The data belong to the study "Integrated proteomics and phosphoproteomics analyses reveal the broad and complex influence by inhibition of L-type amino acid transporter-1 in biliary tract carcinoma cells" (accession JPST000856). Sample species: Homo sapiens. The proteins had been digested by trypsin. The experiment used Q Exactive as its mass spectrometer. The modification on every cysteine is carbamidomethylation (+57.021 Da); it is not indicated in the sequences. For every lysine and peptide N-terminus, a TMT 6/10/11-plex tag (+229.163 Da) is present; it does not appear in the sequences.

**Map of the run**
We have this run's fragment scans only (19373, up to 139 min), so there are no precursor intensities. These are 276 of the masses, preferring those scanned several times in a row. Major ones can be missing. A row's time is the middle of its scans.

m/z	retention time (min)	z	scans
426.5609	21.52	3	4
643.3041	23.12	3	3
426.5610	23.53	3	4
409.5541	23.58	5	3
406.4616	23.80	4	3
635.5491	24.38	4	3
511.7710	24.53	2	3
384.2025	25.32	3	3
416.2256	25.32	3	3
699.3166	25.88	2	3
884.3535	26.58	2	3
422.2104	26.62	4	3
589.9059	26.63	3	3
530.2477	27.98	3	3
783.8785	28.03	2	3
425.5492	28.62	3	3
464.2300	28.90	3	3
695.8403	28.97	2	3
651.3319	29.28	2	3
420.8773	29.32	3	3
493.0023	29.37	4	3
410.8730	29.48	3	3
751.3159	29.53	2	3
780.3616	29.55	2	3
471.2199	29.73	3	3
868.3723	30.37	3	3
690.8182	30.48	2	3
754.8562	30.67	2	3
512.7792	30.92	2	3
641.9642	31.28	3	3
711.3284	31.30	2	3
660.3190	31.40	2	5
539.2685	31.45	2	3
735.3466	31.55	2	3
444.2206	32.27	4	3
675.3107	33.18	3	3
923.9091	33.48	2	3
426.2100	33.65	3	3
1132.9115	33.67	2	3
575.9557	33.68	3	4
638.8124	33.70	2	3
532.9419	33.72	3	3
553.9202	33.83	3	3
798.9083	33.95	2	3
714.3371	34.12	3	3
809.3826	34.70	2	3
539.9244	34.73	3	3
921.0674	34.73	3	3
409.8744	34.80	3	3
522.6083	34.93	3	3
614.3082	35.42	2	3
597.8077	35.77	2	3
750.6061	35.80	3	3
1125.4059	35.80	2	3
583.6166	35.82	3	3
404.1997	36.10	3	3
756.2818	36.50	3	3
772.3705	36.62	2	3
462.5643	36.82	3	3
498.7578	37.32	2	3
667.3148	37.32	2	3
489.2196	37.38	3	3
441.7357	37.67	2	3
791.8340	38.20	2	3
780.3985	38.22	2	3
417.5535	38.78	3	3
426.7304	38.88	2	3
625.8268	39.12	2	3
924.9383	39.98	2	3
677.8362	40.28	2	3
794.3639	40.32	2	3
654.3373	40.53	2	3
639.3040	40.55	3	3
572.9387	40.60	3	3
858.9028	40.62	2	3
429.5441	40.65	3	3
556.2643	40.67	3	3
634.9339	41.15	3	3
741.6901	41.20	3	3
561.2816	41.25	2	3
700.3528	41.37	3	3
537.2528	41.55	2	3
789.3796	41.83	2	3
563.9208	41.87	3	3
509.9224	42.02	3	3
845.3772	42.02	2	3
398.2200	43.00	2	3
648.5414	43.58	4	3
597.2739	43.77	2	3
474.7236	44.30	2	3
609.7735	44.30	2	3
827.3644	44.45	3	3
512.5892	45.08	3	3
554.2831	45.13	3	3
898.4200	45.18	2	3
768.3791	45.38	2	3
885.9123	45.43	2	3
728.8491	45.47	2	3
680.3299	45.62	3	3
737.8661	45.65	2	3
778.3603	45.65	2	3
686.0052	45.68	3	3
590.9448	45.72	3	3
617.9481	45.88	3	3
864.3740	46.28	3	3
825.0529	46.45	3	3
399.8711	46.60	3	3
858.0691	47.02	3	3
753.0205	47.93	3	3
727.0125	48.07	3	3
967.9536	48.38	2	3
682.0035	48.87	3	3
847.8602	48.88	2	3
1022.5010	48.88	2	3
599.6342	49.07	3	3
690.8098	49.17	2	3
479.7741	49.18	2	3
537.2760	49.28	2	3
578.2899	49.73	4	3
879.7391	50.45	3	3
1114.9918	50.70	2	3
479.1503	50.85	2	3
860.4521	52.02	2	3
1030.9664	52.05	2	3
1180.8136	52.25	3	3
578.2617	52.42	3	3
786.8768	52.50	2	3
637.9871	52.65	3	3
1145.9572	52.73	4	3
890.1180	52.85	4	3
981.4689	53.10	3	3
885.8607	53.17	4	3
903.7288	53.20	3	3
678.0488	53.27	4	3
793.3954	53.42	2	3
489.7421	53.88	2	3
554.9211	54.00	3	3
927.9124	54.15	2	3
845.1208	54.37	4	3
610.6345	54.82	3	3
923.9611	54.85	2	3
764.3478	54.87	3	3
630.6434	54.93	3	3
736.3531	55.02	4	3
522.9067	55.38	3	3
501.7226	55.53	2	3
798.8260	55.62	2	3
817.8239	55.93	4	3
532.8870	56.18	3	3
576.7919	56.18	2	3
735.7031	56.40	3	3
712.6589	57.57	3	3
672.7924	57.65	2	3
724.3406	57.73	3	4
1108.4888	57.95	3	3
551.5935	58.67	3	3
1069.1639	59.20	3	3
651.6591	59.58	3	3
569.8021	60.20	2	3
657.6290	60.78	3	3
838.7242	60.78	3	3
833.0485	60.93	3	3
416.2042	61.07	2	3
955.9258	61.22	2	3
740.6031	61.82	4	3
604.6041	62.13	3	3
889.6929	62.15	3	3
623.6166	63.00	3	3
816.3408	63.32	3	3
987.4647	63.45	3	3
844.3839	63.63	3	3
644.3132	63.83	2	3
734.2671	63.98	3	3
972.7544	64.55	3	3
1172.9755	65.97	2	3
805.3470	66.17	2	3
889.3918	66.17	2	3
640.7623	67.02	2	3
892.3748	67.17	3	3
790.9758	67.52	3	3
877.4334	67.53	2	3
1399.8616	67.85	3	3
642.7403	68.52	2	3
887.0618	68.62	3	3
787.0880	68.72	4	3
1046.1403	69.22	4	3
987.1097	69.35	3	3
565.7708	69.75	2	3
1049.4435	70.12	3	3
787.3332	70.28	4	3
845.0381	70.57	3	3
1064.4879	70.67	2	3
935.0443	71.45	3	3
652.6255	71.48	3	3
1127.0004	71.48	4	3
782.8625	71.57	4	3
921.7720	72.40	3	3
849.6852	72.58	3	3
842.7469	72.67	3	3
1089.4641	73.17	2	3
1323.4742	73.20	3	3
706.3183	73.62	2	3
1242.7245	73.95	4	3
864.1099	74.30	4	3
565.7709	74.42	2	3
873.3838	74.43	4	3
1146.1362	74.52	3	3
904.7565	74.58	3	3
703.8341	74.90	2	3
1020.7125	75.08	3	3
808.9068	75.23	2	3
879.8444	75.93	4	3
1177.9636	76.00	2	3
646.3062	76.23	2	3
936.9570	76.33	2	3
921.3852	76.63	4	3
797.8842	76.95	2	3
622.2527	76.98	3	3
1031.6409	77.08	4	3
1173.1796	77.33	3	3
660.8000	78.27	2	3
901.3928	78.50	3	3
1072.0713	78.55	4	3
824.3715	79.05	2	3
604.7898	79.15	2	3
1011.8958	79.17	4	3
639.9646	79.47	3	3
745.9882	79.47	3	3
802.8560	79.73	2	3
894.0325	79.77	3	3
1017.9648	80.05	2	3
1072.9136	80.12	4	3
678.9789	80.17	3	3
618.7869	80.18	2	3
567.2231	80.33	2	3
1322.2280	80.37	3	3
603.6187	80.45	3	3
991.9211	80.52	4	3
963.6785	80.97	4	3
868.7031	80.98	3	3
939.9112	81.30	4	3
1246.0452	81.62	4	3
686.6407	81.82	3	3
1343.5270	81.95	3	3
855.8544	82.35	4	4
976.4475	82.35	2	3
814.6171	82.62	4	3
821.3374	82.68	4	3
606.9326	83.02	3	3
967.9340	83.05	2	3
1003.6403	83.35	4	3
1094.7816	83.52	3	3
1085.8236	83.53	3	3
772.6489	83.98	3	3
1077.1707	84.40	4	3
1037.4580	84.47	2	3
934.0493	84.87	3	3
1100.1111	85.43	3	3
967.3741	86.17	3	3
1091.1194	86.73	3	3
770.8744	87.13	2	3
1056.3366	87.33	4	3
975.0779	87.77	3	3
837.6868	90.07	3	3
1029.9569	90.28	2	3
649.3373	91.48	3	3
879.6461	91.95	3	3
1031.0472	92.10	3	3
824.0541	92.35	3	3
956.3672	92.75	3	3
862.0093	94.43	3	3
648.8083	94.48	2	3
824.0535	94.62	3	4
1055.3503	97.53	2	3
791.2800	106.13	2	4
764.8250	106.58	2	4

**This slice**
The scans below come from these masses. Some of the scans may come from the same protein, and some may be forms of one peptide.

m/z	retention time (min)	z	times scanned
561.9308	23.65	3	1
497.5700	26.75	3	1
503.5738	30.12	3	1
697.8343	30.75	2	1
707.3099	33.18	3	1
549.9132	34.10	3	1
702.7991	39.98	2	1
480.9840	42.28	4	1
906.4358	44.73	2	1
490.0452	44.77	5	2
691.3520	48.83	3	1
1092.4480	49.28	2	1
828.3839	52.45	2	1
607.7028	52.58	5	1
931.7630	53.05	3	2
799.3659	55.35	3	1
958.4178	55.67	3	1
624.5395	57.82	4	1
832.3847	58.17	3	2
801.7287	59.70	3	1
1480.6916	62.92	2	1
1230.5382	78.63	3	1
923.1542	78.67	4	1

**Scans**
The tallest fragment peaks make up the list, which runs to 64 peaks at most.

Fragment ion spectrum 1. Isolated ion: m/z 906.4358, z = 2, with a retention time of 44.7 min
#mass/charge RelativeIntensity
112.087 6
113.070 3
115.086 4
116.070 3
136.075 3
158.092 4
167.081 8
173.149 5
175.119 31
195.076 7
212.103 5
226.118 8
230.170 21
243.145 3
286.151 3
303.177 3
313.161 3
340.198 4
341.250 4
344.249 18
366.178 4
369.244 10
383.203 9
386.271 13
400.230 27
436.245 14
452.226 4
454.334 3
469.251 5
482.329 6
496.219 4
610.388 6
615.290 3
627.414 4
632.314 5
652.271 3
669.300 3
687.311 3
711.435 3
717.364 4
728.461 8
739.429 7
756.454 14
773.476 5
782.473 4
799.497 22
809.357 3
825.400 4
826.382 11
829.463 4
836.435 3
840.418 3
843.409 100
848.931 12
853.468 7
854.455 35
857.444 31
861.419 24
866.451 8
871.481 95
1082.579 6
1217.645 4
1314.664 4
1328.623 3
Top hit: RLQEDPNYS(+79.97)PQR
Est. probability: 99%
From: Large proline-rich protein BAG6 (BAG6, P46379)
What each peak is:
112.087: imm R-NH3
136.075: imm Y
158.092: y1-NH3
175.119: y1
212.103: int. PN
226.118: int. PQ
230.170: cleaved tag
286.151: y2-NH3
303.177: y2
383.203: y3-NH3
386.271: b1
400.230: y3
469.251: y4-H3PO4
482.329: b2-NH3
610.388: b3-NH3
627.414: b3
632.314: y5-H3PO4
728.461: a4
739.429: b4-NH3
756.454: b4
843.409: y7-H3PO4
853.468: b5-H2O
854.455: b5-NH3
857.444: prec-H3PO4(2+)
871.481: b5
1082.579: b7
1314.664: b9-H3PO4
1328.623: y11-H3PO4

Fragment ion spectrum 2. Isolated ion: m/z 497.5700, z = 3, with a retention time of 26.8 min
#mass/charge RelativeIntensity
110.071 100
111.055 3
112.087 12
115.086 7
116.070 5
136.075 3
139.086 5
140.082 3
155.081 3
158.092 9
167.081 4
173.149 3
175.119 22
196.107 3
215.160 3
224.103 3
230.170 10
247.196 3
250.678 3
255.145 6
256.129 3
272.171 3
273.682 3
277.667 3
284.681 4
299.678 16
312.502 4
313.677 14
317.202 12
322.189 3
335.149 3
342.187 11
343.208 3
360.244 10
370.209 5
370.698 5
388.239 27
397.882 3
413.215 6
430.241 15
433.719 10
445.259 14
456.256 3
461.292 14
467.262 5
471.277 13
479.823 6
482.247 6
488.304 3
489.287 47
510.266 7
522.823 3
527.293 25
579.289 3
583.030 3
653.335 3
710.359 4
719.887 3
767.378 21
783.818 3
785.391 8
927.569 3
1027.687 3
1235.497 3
Top hit: SATHGGGS(+79.97)PPGTR
Est. probability: 99%
From: Large proline-rich protein BAG6 (BAG6, P46379)
What each peak is:
110.071: imm H
112.087: imm R-NH3
155.081: int. PG
158.092: y1-NH3
175.119: y1
230.170: cleaved tag
255.145: y5-H2O(2+)
256.129: int. PGT
313.677: b4(2+)
317.202: b1
342.187: b5(2+)
360.244: a2
370.698: b6(2+)
388.239: b2
413.215: y4-NH3
430.241: y4
433.719: b8-H3PO4(2+)
461.292: a3
471.277: b3-H2O
482.247: b9-H3PO4(2+)
489.287: b3
510.266: y5-NH3
527.293: y5
653.335: y7-H3PO4
710.359: y8-H3PO4
767.378: y9-H3PO4

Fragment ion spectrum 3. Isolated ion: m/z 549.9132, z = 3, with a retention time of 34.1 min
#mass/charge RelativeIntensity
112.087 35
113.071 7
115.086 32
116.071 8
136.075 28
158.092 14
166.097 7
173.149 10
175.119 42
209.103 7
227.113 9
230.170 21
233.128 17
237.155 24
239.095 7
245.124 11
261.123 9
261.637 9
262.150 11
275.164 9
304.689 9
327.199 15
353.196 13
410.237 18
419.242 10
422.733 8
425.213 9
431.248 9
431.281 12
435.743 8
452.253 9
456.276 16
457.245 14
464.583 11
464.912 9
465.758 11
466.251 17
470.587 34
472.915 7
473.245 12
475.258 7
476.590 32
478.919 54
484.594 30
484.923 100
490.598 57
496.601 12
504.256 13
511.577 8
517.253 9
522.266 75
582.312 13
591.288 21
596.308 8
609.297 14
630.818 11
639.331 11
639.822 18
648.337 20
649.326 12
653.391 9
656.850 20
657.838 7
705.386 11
Top hit: SRYS(+79.97)RS(+79.97)PYSR
Est. probability: 95%
From: Serine/arginine-rich splicing factor 8 (SRSF8, Q9BRL6)
What each peak is:
112.087: imm R-NH3
136.075: imm Y
158.092: y1-NH3
175.119: y1
230.170: cleaved tag
237.155: b2(2+)
245.124: y2-NH3
261.637: y4(2+)
262.150: y2
353.196: b4-H3PO4(2+)
425.213: y3
431.248: b5-H3PO4(2+)
456.276: b2-NH3
504.256: y4-H2O
517.253: prec-H3PO4(3+)
522.266: y4
591.288: y5-H3PO4
705.386: b4-H3PO4

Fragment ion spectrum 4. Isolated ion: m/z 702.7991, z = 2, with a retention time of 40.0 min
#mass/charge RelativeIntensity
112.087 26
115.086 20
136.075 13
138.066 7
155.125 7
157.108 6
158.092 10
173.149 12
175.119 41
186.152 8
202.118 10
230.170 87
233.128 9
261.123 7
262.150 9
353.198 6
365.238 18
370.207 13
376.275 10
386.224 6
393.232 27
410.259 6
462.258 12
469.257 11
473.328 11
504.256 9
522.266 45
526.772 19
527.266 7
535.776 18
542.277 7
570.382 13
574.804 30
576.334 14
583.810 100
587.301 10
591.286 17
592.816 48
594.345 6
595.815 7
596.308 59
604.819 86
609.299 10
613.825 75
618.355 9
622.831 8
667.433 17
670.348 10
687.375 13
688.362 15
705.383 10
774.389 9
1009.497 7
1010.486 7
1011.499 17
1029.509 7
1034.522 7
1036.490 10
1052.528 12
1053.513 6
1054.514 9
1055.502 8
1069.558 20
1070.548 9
Against scan 3, this peptide measures about 243.13 Da lighter. Recurring here: scan 3's y1, y2 and y4.
Top hit: YS(+79.97)RS(+79.97)PYSR
Est. probability: 90%
Alternatives: YS(+79.97)RSPYS(+79.97)R (confidence 5%)
These differ only in where the modification sits.
From: Serine/arginine-rich splicing factor 8 (SRSF8, Q9BRL6)
What each peak is for the leading candidate:
112.087: imm R-NH3
136.075: imm Y
157.108: y1-H2O
158.092: y1-NH3
175.119: y1
230.170: cleaved tag
262.150: y2
365.238: a1
393.232: b1
462.258: b2-H3PO4
504.256: y4-H2O
522.266: y4
591.286: y5-H3PO4
618.355: b3-H3PO4

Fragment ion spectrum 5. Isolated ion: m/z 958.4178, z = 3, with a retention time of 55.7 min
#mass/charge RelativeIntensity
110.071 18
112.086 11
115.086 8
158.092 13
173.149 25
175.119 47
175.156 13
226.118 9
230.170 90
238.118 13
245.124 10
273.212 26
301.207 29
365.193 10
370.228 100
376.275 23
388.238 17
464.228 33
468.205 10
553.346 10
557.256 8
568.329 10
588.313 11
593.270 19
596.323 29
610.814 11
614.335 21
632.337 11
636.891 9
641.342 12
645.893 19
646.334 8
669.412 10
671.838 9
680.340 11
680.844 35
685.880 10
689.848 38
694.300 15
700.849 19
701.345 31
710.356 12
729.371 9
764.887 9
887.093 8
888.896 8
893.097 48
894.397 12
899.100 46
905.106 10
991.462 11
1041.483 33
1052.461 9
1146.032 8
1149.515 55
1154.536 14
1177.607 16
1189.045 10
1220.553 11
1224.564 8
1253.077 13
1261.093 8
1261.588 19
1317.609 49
Top hit: AS(+79.97)PEPQRENAS(+79.97)PAPGTTAEEAMSR
Est. probability: 99%
From: Large proline-rich protein BAG6 (BAG6, P46379)
What each peak is:
112.086: imm R-NH3
158.092: y1-NH3
175.119: y1
226.118: int. PQ
230.170: cleaved tag
245.124: y2-NH3
273.212: a1
301.207: b1
370.228: b2-H3PO4
464.228: y4
468.205: b2
557.256: int. PGTTAE
593.270: y5
596.323: b4-H3PO4
610.814: b9-H3PO4(2+)
646.334: b10-H3PO4(2+)
694.300: b4
894.397: y8
1041.483: y20-H3PO4(2+)
1052.461: y10
1149.515: y11
1154.536: y22-H3PO4(2+)
1220.553: y12
1317.609: y13

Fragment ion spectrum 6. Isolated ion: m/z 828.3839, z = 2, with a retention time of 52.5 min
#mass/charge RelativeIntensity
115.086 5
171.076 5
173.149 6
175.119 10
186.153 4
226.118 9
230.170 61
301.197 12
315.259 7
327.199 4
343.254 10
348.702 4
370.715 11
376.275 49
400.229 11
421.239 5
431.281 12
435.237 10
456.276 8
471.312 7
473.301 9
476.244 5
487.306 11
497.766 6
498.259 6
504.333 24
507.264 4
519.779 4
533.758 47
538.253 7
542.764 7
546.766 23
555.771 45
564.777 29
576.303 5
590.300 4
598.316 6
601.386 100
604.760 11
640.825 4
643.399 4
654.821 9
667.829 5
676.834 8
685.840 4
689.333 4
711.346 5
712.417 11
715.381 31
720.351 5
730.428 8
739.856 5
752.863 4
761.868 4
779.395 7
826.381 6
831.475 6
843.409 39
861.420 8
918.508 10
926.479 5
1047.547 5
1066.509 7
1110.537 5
Relative to scan 1, the neutral mass is about 156.10 Da lighter. Recurring here: that scan's y1 and y3. Moved by the same mass: scan 1's b3 to 471.312 (b2 here), b5 to 715.381 (b4 here), b7 to 926.479 (b6 here).
Top hit: LQEDPNYS(+79.97)PQR
Est. probability: 99%
From: Large proline-rich protein BAG6 (BAG6, P46379)
What each peak is:
175.119: y1
230.170: cleaved tag
315.259: a1
343.254: b1
400.229: y3
471.312: b2
715.381: b4
779.395: prec-H3PO4(2+)
843.409: y7-H3PO4
926.479: b6

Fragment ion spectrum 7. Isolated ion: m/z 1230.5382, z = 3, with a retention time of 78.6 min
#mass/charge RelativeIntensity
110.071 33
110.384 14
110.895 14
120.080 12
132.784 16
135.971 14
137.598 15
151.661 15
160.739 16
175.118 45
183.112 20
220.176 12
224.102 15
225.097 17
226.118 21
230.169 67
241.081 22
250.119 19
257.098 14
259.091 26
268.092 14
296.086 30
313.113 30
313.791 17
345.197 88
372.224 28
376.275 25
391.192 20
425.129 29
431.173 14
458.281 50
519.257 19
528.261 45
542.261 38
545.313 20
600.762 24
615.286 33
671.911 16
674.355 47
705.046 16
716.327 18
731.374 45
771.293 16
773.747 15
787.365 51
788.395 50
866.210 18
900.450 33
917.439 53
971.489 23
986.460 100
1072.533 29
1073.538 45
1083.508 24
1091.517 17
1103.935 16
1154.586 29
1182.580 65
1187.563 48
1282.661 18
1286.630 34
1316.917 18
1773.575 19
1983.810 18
Top hit: DISEGGES(+79.97)PVVQS(+79.97)DEEEVQVDTALATSHTDR
Est. probability: 99%
From: Dysbindin (DTNBP1, Q96EV8)
What each peak is:
110.071: imm H
175.118: y1
225.097: int. SH
230.169: cleaved tag
241.081: int. EE-H2O
259.091: int. EE
345.197: b1
391.192: y3
458.281: b2
545.313: b3
615.286: y5
674.355: b4
716.327: y6
731.374: b5
787.365: y7
788.395: b6
900.450: y8
917.439: b7
971.489: y9
986.460: b8-H3PO4
1072.533: y10
1083.508: b9-H3PO4
1182.580: b10-H3PO4
1187.563: y11
1286.630: y12

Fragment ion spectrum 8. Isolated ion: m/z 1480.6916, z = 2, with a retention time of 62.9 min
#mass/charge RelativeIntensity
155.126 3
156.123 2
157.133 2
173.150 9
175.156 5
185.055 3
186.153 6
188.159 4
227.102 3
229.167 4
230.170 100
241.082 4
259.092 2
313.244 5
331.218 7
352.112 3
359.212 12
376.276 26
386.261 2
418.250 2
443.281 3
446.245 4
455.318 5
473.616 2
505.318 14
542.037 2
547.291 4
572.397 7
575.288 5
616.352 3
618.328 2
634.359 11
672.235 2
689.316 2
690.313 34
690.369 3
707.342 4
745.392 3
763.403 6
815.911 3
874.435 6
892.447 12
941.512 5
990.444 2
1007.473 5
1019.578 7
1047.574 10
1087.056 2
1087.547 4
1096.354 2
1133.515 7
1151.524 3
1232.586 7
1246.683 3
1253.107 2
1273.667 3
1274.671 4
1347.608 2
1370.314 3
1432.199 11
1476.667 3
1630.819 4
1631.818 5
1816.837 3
Top hit: ESEDKPEIEDVGS(+79.97)DEEEEK
Est. probability: 99%
From: Heat shock protein HSP 90-alpha (HSP90AA1, P07900)
What each peak is:
227.102: int. PE
230.170: cleaved tag
241.082: int. EE-H2O
259.092: int. EE
331.218: a1
359.212: b1
376.276: y1
418.250: a2
446.245: b2
455.318: int. KP
505.318: y2
547.291: a3
575.288: b3
616.352: y3-H2O
634.359: y3
690.313: b4
745.392: y4-H2O
763.403: y4
815.911: b10(2+)
874.435: y5-H2O
892.447: y5
990.444: y6-NH3
1007.473: y6
1019.578: a5
1047.574: b5
1087.056: y15-H3PO4(2+)
1133.515: y8-H3PO4
1232.586: y9-H3PO4
1273.667: b7
1274.671: b7 iso1
1347.608: y10-H3PO4
1630.819: b10
1631.818: b10 iso1

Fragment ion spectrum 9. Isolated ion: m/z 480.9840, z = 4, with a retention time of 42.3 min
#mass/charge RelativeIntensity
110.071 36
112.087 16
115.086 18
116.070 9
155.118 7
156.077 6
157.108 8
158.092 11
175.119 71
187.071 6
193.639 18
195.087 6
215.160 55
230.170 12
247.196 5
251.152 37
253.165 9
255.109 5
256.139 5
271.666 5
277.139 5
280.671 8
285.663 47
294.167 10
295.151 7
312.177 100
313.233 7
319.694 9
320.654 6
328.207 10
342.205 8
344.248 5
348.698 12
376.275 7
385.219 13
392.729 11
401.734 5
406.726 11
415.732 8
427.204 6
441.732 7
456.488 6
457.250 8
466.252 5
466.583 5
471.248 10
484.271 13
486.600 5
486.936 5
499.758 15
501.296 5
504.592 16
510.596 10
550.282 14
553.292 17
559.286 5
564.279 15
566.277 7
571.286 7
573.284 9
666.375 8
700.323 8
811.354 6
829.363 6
Top hit: RDS(+79.97)LEEGELRDHR
Est. probability: 99%
From: Cyclin-dependent kinase 11B (CDK11B, P21127)
What each peak is:
110.071: imm H
112.087: imm R-NH3
157.108: y1-H2O
158.092: y1-NH3
175.119: y1
187.071: int. EG
193.639: b1(2+)
230.170: cleaved tag
251.152: b2(2+)
285.663: b3-H3PO4(2+)
294.167: y2-H2O
295.151: y2-NH3
312.177: y2
342.205: b4-H3PO4(2+)
348.698: y5(2+)
385.219: int. LRD
406.726: b5-H3PO4(2+)
427.204: y3
441.732: y7(2+)
456.488: prec-H3PO4(4+)
471.248: b6-H3PO4(2+)
484.271: b2-NH3
499.758: b7-H3PO4(2+)
501.296: b2
564.279: b8-H3PO4(2+)
566.277: y4-NH3

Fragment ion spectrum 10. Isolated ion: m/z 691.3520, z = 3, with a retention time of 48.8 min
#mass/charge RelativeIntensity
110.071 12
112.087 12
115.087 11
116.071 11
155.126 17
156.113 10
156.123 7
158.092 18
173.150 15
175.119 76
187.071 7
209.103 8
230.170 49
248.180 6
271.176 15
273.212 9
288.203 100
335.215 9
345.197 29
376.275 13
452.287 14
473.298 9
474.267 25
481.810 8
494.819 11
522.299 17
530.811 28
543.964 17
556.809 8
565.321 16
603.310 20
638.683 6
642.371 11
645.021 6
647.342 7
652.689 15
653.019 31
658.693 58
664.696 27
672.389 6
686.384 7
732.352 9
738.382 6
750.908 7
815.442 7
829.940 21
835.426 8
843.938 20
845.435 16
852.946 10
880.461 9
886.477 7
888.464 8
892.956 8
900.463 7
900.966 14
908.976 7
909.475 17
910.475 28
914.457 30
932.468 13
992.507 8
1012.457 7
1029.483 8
Top hit: DSKRDS(+79.97)LEEGELR
Est. probability: 99%
From: Cyclin-dependent kinase 11B (CDK11B, P21127) (or a close relative)
What each peak is:
112.087: imm R-NH3
158.092: y1-NH3
175.119: y1
187.071: int. EG
230.170: cleaved tag
271.176: y2-NH3
288.203: y2
345.197: b1
473.298: b4(2+)
474.267: y4
522.299: b5-NH3(2+)
530.811: b5(2+)
565.321: b6-H3PO4(2+)
603.310: y5
658.693: prec-H3PO4(3+)
686.384: b8-H3PO4(2+)
732.352: y6
750.908: b9-H3PO4(2+)
815.442: y12-H3PO4(2+)
843.938: b11-H3PO4(2+)
845.435: y7
914.457: y8-H3PO4
1029.483: y9-H3PO4

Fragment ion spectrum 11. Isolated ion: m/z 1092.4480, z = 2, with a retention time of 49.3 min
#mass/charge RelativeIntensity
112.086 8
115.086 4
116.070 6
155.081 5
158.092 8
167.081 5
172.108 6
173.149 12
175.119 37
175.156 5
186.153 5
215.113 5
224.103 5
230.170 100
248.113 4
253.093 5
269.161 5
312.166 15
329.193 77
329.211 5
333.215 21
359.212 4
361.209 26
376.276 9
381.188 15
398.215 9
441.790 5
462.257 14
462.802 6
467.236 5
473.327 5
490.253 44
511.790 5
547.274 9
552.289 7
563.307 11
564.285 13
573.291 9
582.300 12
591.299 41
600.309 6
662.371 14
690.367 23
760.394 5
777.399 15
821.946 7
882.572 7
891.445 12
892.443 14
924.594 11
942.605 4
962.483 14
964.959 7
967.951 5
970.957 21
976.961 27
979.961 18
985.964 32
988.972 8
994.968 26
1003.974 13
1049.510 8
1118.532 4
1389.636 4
Top hit: METVSNASS(+79.97)SSNPSS(+79.97)PGR
Est. probability: 35%
Alternatives: METVSNASSSS(+79.97)NPSS(+79.97)PGR (confidence 25%); METVSNASSS(+79.97)SNPSS(+79.97)PGR (confidence 20%); METVSNASS(+79.97)SS(+79.97)NPSSPGR (confidence 5%)
These differ only in where the modification sits.
From: Sister chromatid cohesion protein PDS5 homolog B (PDS5B, Q9NTI5)
What each peak is for the leading candidate:
112.086: imm R-NH3
155.081: int. PG
158.092: y1-NH3
175.119: y1
215.113: y2-NH3
230.170: cleaved tag
312.166: y3-NH3
329.193: y3
333.215: a1
361.209: b1
398.215: y4-H3PO4
462.257: a2
490.253: b2
563.307: a3
573.291: b3-H2O
582.300: y6-H3PO4
591.299: b3
662.371: a4
690.367: b4
777.399: b5
891.445: b6
892.443: b6 iso1
962.483: b7
1049.510: b8
1118.532: b9-H3PO4

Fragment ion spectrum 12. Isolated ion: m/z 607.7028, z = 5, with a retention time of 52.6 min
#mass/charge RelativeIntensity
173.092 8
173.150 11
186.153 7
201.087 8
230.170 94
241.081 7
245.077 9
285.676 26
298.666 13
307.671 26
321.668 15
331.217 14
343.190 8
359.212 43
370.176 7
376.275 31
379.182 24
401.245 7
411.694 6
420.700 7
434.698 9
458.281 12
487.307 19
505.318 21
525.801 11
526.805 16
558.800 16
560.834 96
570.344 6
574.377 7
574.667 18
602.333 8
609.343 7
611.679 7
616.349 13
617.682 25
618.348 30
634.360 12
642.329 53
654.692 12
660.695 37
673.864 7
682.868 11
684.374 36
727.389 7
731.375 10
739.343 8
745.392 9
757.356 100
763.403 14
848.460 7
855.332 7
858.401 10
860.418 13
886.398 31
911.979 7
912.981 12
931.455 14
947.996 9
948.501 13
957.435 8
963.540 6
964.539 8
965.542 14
Top hit: EVS(+79.97)DDEAEEKEDKEEEK
Est. probability: 99%
From: Heat shock protein HSP 90-alpha (HSP90AA1, P07900)
What each peak is:
173.092: int. EA-CO
201.087: int. EA
230.170: cleaved tag
245.077: int. DE
331.217: a1
359.212: b1
376.275: y1
458.281: b2
487.307: y2-H2O
505.318: y2
560.834: y5(2+)
574.667: y8(3+)
602.333: int. KED
609.343: y6-H2O(2+)
616.349: y3-H2O
617.682: y9(3+)
618.348: y6(2+)
634.360: y3
642.329: b4-H3PO4
660.695: y10(3+)
673.864: y7-H2O(2+)
682.868: y7(2+)
684.374: y11(3+)
727.389: y12(3+)
731.375: int. EKED
745.392: y4-H2O
757.356: b5-H3PO4
763.403: y4
855.332: b5
886.398: b6-H3PO4
957.435: b7-H3PO4

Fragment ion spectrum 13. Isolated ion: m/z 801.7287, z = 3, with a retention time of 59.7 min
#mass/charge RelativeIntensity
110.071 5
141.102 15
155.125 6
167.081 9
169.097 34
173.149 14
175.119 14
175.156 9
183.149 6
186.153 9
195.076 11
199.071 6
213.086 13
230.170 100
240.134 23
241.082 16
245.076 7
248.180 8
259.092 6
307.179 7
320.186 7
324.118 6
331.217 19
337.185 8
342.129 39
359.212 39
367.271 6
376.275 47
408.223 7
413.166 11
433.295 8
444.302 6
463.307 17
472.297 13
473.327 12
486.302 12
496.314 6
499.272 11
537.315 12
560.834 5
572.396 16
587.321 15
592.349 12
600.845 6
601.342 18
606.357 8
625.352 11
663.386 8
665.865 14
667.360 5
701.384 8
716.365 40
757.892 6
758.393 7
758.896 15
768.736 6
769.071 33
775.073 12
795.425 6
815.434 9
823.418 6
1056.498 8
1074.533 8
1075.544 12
Top hit: EIEDVGS(+79.97)DEEEEKK
Est. probability: 99%
From: Heat shock protein HSP 90-alpha (HSP90AA1, P07900) (or a close relative)
What each peak is:
230.170: cleaved tag
331.217: a1
359.212: b1
367.271: y2(2+)
376.275: y1
444.302: a2
472.297: b2
496.314: y4(2+)
560.834: y5(2+)
601.342: b3
625.352: y6(2+)
716.365: b4
769.071: prec-H3PO4(3+)
795.425: y10-H3PO4(2+)
815.434: b5
1056.498: b8-H3PO4

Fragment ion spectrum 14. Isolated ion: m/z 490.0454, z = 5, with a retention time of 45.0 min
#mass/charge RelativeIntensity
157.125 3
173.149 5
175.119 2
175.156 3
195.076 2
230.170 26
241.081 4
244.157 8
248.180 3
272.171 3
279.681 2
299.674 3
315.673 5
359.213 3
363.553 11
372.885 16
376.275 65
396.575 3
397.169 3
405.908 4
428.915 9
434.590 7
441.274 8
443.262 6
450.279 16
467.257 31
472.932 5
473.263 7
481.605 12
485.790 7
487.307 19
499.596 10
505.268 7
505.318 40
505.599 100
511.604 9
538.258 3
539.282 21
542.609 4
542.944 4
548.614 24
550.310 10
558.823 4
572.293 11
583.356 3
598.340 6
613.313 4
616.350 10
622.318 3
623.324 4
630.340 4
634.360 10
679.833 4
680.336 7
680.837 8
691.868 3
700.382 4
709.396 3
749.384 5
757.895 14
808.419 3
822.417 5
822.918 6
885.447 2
Top hit: ERDKEVS(+79.97)DDEAEEK
Est. probability: 99%
From: Heat shock protein HSP 90-alpha (HSP90AA1, P07900)
What each peak is:
230.170: cleaved tag
244.157: y2-H2O(2+)
315.673: b3(2+)
359.213: b1
372.885: b5(3+)
376.275: y1
405.908: b6(3+)
485.790: b4-NH3(2+)
487.307: y2-H2O
505.318: y2
538.258: b9(3+)
550.310: b5-NH3(2+)
558.823: b5(2+)
613.313: b3-NH3
616.350: y3-H2O
630.340: b3
634.360: y3
700.382: b8-H3PO4(2+)
757.895: b9-H3PO4(2+)
822.417: b10-H3PO4(2+)
822.918: b10-H3PO4(2+) iso1

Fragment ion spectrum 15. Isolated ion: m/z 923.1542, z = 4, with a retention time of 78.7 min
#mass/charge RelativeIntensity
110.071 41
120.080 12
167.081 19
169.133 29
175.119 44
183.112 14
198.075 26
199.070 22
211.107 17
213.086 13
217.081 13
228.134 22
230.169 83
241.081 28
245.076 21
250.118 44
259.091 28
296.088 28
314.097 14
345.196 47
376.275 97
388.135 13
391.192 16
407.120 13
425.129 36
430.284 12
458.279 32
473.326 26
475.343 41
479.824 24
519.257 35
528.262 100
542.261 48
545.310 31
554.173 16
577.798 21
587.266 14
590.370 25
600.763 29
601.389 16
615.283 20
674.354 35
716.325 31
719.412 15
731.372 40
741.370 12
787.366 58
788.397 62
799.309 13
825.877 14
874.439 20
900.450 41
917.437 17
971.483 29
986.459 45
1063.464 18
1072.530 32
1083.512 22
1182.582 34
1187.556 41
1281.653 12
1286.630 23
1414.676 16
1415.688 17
Same neutral mass as scan 7, at another charge and at about the same time. Recurring here: that scan's y5, y6, y7, y8, y9, y10, y11 and y12.
Top hit: DISEGGES(+79.97)PVVQS(+79.97)DEEEVQVDTALATSHTDR
Est. probability: 99%
From: Dysbindin (DTNBP1, Q96EV8)
What each peak is:
110.071: imm H
175.119: y1
199.070: int. SE-H2O
217.081: int. SE
228.134: int. VQ
230.169: cleaved tag
241.081: int. EE-H2O
245.076: int. DE
259.091: int. EE
345.196: b1
388.135: int. EEE
391.192: y3
430.284: a2
458.279: b2
545.310: b3
615.283: y5
674.354: b4
716.325: y6
731.372: b5
787.366: y7
788.397: b6
900.450: y8
917.437: b7
971.483: y9
986.459: b8-H3PO4
1072.530: y10
1083.512: b9-H3PO4
1182.582: b10-H3PO4
1187.556: y11
1281.653: b11-H3PO4
1286.630: y12
1414.676: y13
1415.688: y13 iso1

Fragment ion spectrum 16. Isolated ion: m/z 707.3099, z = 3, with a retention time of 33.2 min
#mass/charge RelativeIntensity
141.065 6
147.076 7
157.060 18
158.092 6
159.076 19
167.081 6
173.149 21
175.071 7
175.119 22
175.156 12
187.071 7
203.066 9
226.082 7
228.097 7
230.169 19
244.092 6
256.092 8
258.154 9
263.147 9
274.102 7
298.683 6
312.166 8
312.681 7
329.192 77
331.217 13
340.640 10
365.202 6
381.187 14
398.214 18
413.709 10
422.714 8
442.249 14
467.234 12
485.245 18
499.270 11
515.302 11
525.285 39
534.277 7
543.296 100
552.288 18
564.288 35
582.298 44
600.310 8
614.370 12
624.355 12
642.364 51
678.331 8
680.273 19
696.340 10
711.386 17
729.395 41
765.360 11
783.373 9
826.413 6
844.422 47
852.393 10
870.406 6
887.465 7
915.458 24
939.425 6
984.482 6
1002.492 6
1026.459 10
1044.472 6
Top hit: M(+15.99)ETVSNASSSSNPSS(+79.97)PGR
Est. probability: 98%
From: Sister chromatid cohesion protein PDS5 homolog B (PDS5B, Q9NTI5)
What each peak is:
158.092: y1-NH3
175.119: y1
230.169: cleaved tag
312.166: y3-NH3
329.192: y3
340.640: y6(2+)
398.214: y4-H3PO4
442.249: b2-CH4SO
485.245: y5-H3PO4
543.296: b3-CH4SO
582.298: y6-H3PO4
642.364: b4-CH4SO
680.273: y6
696.340: y7-H3PO4
729.395: b5-CH4SO
783.373: y8-H3PO4
870.406: y9-H3PO4
1044.472: y11-H3PO4

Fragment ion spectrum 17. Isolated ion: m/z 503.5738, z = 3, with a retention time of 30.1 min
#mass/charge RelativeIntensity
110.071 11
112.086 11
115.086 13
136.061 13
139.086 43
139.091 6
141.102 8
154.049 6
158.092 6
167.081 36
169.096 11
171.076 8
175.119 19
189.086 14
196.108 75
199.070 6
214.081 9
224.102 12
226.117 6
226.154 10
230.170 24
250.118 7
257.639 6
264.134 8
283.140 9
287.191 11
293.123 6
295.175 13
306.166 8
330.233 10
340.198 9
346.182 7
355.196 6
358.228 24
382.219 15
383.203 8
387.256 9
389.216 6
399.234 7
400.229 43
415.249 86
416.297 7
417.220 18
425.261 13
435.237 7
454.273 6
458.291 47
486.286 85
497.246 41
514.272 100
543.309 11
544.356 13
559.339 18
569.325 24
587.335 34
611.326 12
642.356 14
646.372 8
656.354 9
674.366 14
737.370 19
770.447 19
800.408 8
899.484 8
Top hit: GAGATSGS(+79.97)PPAGRN
Est. probability: 99%
From: Methylated-DNA--protein-cysteine methyltransferase (MGMT, P16455)
What each peak is:
112.086: imm R-NH3
141.102: int. PA-CO
169.096: int. PA
171.076: int. TS-H2O
189.086: int. TS
226.117: int. PAG
230.170: cleaved tag
257.639: y5(2+)
287.191: b1
306.166: y6(2+)
330.233: a2
346.182: y3
358.228: b2
382.219: int. PAGR
387.256: a3
415.249: b3
417.220: y4
458.291: a4
486.286: b4
497.246: y5-NH3
514.272: y5
559.339: a5
569.325: b5-H2O
587.335: b5
611.326: y6
646.372: a6
656.354: b6-H2O
674.366: b6
737.370: y8-H3PO4
800.408: b8-H3PO4

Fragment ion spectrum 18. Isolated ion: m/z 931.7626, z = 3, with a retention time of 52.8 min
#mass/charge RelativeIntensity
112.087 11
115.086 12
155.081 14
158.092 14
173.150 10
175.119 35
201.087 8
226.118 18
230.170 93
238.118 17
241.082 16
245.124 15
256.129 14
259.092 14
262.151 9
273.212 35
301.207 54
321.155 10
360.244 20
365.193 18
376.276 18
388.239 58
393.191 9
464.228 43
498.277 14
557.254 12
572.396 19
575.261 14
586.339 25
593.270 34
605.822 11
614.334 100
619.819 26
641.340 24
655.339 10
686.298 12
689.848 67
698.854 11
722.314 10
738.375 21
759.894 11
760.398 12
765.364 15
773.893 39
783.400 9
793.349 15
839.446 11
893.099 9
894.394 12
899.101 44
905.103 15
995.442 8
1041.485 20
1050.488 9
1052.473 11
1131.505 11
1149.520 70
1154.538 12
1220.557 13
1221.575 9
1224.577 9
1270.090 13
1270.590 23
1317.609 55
Against scan 5, this peptide measures about 79.97 Da lighter. The peaks in common include that scan's y1, y4, y5, y8, y10, y11, y12 and y13. Moved by the same mass: scan 5's b2 to 388.239, b4 to 614.334.
Top hit: ASPEPQRENAS(+79.97)PAPGTTAEEAMSR
Est. probability: 99%
From: Large proline-rich protein BAG6 (BAG6, P46379)
What each peak is:
112.087: imm R-NH3
155.081: int. PG
158.092: y1-NH3
175.119: y1
201.087: int. AE
226.118: int. PQ
230.170: cleaved tag
238.118: int. PGT-H2O
241.082: int. EE-H2O
245.124: y2-NH3
256.129: int. PGT
259.092: int. EE
262.151: y2
273.212: a1
301.207: b1
360.244: a2
388.239: b2
393.191: y3
464.228: y4
498.277: b7(2+)
557.254: int. PGTTAE
575.261: y11(2+)
586.339: a4
593.270: y5
614.334: b4
619.819: b9(2+)
655.339: b10(2+)
689.848: b11-H3PO4(2+)
722.314: y6
738.375: b12-H3PO4(2+)
773.893: b13-H3PO4(2+)
793.349: y7
839.446: b6
894.394: y8
899.101: prec-H3PO4(3+)
995.442: y9
1041.485: y20-H3PO4(2+)
1052.473: y10
1131.505: y11-H2O
1149.520: y11
1154.538: y22-H3PO4(2+)
1220.557: y12
1317.609: y13

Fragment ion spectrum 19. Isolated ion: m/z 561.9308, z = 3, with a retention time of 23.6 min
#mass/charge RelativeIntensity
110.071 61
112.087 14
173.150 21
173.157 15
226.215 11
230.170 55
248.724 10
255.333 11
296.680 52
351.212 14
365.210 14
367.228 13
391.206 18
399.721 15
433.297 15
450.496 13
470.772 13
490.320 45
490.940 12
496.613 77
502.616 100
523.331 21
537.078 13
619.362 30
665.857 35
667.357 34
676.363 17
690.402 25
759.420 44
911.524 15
Top hit: HRS(+79.97)HS(+79.97)AEGGK
Est. probability: 99%
From: Cyclin-dependent kinase 11B (CDK11B, P21127)
What each peak is:
110.071: imm H
112.087: imm R-NH3
230.170: cleaved tag
296.680: b3-H3PO4(2+)
365.210: b4-H3PO4(2+)
367.228: b1
433.297: y2
490.320: y3
523.331: b2
619.362: y4
690.402: y5
759.420: y6-H3PO4

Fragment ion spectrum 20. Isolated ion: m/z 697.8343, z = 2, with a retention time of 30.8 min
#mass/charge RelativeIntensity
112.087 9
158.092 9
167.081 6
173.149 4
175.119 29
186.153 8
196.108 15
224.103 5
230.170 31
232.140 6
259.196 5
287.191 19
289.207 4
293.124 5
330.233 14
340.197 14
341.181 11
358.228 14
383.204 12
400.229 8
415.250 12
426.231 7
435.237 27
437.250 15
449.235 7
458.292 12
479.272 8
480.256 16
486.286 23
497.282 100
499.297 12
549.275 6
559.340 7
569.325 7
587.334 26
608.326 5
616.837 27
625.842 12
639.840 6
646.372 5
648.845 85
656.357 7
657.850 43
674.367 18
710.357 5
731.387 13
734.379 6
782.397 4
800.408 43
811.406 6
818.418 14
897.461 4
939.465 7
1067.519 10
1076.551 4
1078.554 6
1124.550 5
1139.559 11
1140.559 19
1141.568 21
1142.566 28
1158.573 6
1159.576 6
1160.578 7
Compared with scan 17, the neutral mass is about 114.05 Da lighter. The peaks in common include that scan's b1, b2, b3, b4, b5 and b6. Shifted by that mass: that scan's y3 to 232.140 (y2 here), y5 to 400.229 (y4 here), y6 to 497.282 (y5 here).
Top hit: GAGATSGS(+79.97)PPAGR
Est. probability: 99%
From: Methylated-DNA--protein-cysteine methyltransferase (MGMT, P16455)
What each peak is:
112.087: imm R-NH3
158.092: y1-NH3
175.119: y1
230.170: cleaved tag
232.140: y2
259.196: a1
287.191: b1
330.233: a2
358.228: b2
383.204: y4-NH3
400.229: y4
415.250: b3
458.292: a4
480.256: y5-NH3
486.286: b4
497.282: y5
559.340: a5
569.325: b5-H2O
587.334: b5
646.372: a6
648.845: prec-H3PO4(2+)
656.357: b6-H2O
674.367: b6
710.357: y8-H3PO4
731.387: b7
800.408: b8-H3PO4
811.406: y9-H3PO4
897.461: b9-H3PO4
939.465: y11-H3PO4

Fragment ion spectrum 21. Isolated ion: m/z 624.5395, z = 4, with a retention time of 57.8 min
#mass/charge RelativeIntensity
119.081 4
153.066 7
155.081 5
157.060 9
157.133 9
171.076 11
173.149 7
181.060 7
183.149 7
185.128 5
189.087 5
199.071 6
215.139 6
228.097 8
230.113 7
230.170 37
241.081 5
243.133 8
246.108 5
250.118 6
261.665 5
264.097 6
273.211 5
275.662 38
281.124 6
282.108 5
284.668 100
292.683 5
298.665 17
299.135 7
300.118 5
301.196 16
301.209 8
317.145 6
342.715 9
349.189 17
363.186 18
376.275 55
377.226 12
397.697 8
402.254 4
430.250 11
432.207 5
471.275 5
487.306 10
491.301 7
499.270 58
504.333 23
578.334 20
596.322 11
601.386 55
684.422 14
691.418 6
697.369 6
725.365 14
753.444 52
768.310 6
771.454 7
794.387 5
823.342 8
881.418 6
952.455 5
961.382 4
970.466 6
Top hit: AES(+79.97)PESSAIESTQST(+79.97)PQK
Est. probability: 95%
From: Sister chromatid cohesion protein PDS5 homolog B (PDS5B, Q9NTI5)
What each peak is:
228.097: int. SSA-H2O
230.170: cleaved tag
246.108: int. SSA
273.211: a1
292.683: y3-NH3(2+)
299.135: int. STQ-H2O
301.196: y3(2+)
301.209: b1
317.145: int. STQ
342.715: y4-H3PO4(2+)
376.275: y1
402.254: a2
430.250: b2
487.306: y2-NH3
499.270: b3-H3PO4
504.333: y2
596.322: b4-H3PO4
601.386: y3
684.422: y4-H3PO4
725.365: b5-H3PO4
771.454: y5-H3PO4
823.342: b5
970.466: b8-H3PO4

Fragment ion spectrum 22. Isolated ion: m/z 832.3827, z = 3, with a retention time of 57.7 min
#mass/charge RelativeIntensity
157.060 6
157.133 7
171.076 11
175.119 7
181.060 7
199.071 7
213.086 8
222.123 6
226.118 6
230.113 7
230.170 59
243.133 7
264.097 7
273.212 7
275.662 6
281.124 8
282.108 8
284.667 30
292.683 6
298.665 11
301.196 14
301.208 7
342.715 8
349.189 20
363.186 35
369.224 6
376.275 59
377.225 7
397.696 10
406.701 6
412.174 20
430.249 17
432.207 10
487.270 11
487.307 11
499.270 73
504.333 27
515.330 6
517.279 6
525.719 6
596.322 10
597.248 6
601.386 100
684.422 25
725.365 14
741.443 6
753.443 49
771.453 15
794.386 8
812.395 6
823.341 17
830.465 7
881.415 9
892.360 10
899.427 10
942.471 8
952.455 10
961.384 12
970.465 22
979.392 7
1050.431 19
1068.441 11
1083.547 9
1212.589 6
Same neutral mass as scan 21, in a different charge state and at about the same time. Recurring here: scan 21's b1, b2, b5, y1, y2, y3 and y3(2+).
Top hit: AES(+79.97)PESSAIESTQST(+79.97)PQK
Est. probability: 98%
From: Sister chromatid cohesion protein PDS5 homolog B (PDS5B, Q9NTI5)
What each peak is:
226.118: int. PQ
230.113: int. TQ
230.170: cleaved tag
243.133: int. IE
273.212: a1
292.683: y3-NH3(2+)
301.196: y3(2+)
301.208: b1
342.715: y4-H3PO4(2+)
376.275: y1
430.249: b2
487.307: y2-NH3
499.270: b3-H3PO4
504.333: y2
596.322: b4-H3PO4
597.248: b3
601.386: y3
684.422: y4-H3PO4
725.365: b5-H3PO4
771.453: y5-H3PO4
812.395: b6-H3PO4
823.341: b5
892.360: b6-H2O
899.427: b7-H3PO4
970.465: b8-H3PO4
979.392: b7-H2O
1050.431: b8-H2O
1068.441: b8
1083.547: b9-H3PO4
1212.589: b10-H3PO4

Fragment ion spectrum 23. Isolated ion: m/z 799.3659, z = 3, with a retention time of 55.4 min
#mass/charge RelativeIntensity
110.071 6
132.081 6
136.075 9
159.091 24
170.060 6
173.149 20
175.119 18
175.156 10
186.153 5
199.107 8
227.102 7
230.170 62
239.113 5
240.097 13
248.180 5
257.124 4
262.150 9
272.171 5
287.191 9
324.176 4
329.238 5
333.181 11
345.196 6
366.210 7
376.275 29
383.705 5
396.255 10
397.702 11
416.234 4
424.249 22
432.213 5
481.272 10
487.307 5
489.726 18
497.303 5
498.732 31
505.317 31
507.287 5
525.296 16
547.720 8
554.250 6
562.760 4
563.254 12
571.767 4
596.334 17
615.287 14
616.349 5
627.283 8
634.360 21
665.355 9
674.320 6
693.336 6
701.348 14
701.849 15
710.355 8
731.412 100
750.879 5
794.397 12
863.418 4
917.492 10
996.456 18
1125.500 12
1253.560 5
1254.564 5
Top hit: GHTAS(+79.97)ESDEQQWPEEK
Est. probability: 98%
From: Sister chromatid cohesion protein PDS5 homolog B (PDS5B, Q9NTI5)
What each peak is:
110.071: imm H
159.091: imm W
199.107: int. PE-CO
227.102: int. PE
230.170: cleaved tag
239.113: int. HT
257.124: int. QQ
287.191: b1
333.181: b5-H3PO4(2+)
366.210: y4(2+)
376.275: y1
396.255: a2
397.702: b6-H3PO4(2+)
424.249: b2
487.307: y2-H2O
497.303: a3
498.732: b8-H3PO4(2+)
505.317: y2
507.287: b3-H2O
525.296: b3
547.720: b8(2+)
563.254: b9-H3PO4(2+)
596.334: b4
616.349: y3-H2O
627.283: b10-H3PO4(2+)
634.360: y3
665.355: b5-H3PO4
731.412: y4
794.397: b6-H3PO4
917.492: y5
996.456: b8-H3PO4
1125.500: b9-H3PO4
1253.560: b10-H3PO4
1254.564: b10-H3PO4 iso1

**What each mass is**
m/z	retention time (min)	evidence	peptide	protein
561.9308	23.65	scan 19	HRS(+79.97)HS(+79.97)AEGGK	CDK11B
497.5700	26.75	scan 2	SATHGGGS(+79.97)PPGTR	BAG6
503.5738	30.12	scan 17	GAGATSGS(+79.97)PPAGRN	MGMT
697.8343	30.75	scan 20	GAGATSGS(+79.97)PPAGR	MGMT
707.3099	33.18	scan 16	M(+15.99)ETVSNASSSSNPSS(+79.97)PGR	PDS5B
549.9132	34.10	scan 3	SRYS(+79.97)RS(+79.97)PYSR	SRSF8
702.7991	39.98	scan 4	YS(+79.97)RS(+79.97)PYSR (site uncertain)	SRSF8
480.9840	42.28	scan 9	RDS(+79.97)LEEGELRDHR	CDK11B
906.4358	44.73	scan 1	RLQEDPNYS(+79.97)PQR	BAG6
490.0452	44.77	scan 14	ERDKEVS(+79.97)DDEAEEK	HSP90AA1
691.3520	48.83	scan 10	DSKRDS(+79.97)LEEGELR	CDK11B (or a close relative)
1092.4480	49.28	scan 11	METVSNASS(+79.97)SSNPSS(+79.97)PGR (site uncertain)	PDS5B
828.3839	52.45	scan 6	LQEDPNYS(+79.97)PQR	BAG6
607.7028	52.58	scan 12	EVS(+79.97)DDEAEEKEDKEEEK	HSP90AA1
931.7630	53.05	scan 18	ASPEPQRENAS(+79.97)PAPGTTAEEAMSR	BAG6
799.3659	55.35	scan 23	GHTAS(+79.97)ESDEQQWPEEK	PDS5B
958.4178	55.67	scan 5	AS(+79.97)PEPQRENAS(+79.97)PAPGTTAEEAMSR	BAG6
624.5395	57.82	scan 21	AES(+79.97)PESSAIESTQST(+79.97)PQK	PDS5B
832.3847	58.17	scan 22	AES(+79.97)PESSAIESTQST(+79.97)PQK	PDS5B
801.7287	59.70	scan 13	EIEDVGS(+79.97)DEEEEKK	HSP90AA1 (or a close relative)
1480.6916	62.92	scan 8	ESEDKPEIEDVGS(+79.97)DEEEEK	HSP90AA1
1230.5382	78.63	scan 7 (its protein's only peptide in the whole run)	DISEGGES(+79.97)PVVQS(+79.97)DEEEVQVDTALATSHTDR	DTNBP1 (rests on one peptide)
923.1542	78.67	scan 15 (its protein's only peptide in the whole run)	DISEGGES(+79.97)PVVQS(+79.97)DEEEVQVDTALATSHTDR	DTNBP1 (rests on one peptide)

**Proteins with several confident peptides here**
- Scans 1, 2, 5, 6 and 18: 4 peptides of Large proline-rich protein BAG6 (BAG6, P46379). These scans cover residues 106-118, 963-986 and 1109-1120 of its 1132 residues.
- Scans 3 and 4: 2 peptides of Serine/arginine-rich splicing factor 8 (SRSF8, Q9BRL6). These scans cover residues 153-162 of its 282 residues.
- Scans 8, 12, 13 and 14: 4 peptides of Heat shock protein HSP 90-alpha (HSP90AA1, P07900). These scans cover residues 225-245 and 251-270 of its 732 residues. 1 of the peptides could also come from a close relative.
- Scans 9, 10 and 19: 3 peptides of Cyclin-dependent kinase 11B (CDK11B, P21127). These scans cover residues 42-57 and 111-120 of its 795 residues. 1 of the peptides could also come from a close relative.
- Scans 11, 16, 21, 22 and 23: 3 peptides of Sister chromatid cohesion protein PDS5 homolog B (PDS5B, Q9NTI5). These scans cover residues 1152-1169, 1253-1268 and 1356-1373 of its 1447 residues.
- Scans 17 and 20: 2 peptides of Methylated-DNA--protein-cysteine methyltransferase (MGMT, P16455). These scans cover residues 194-207 of its 207 residues.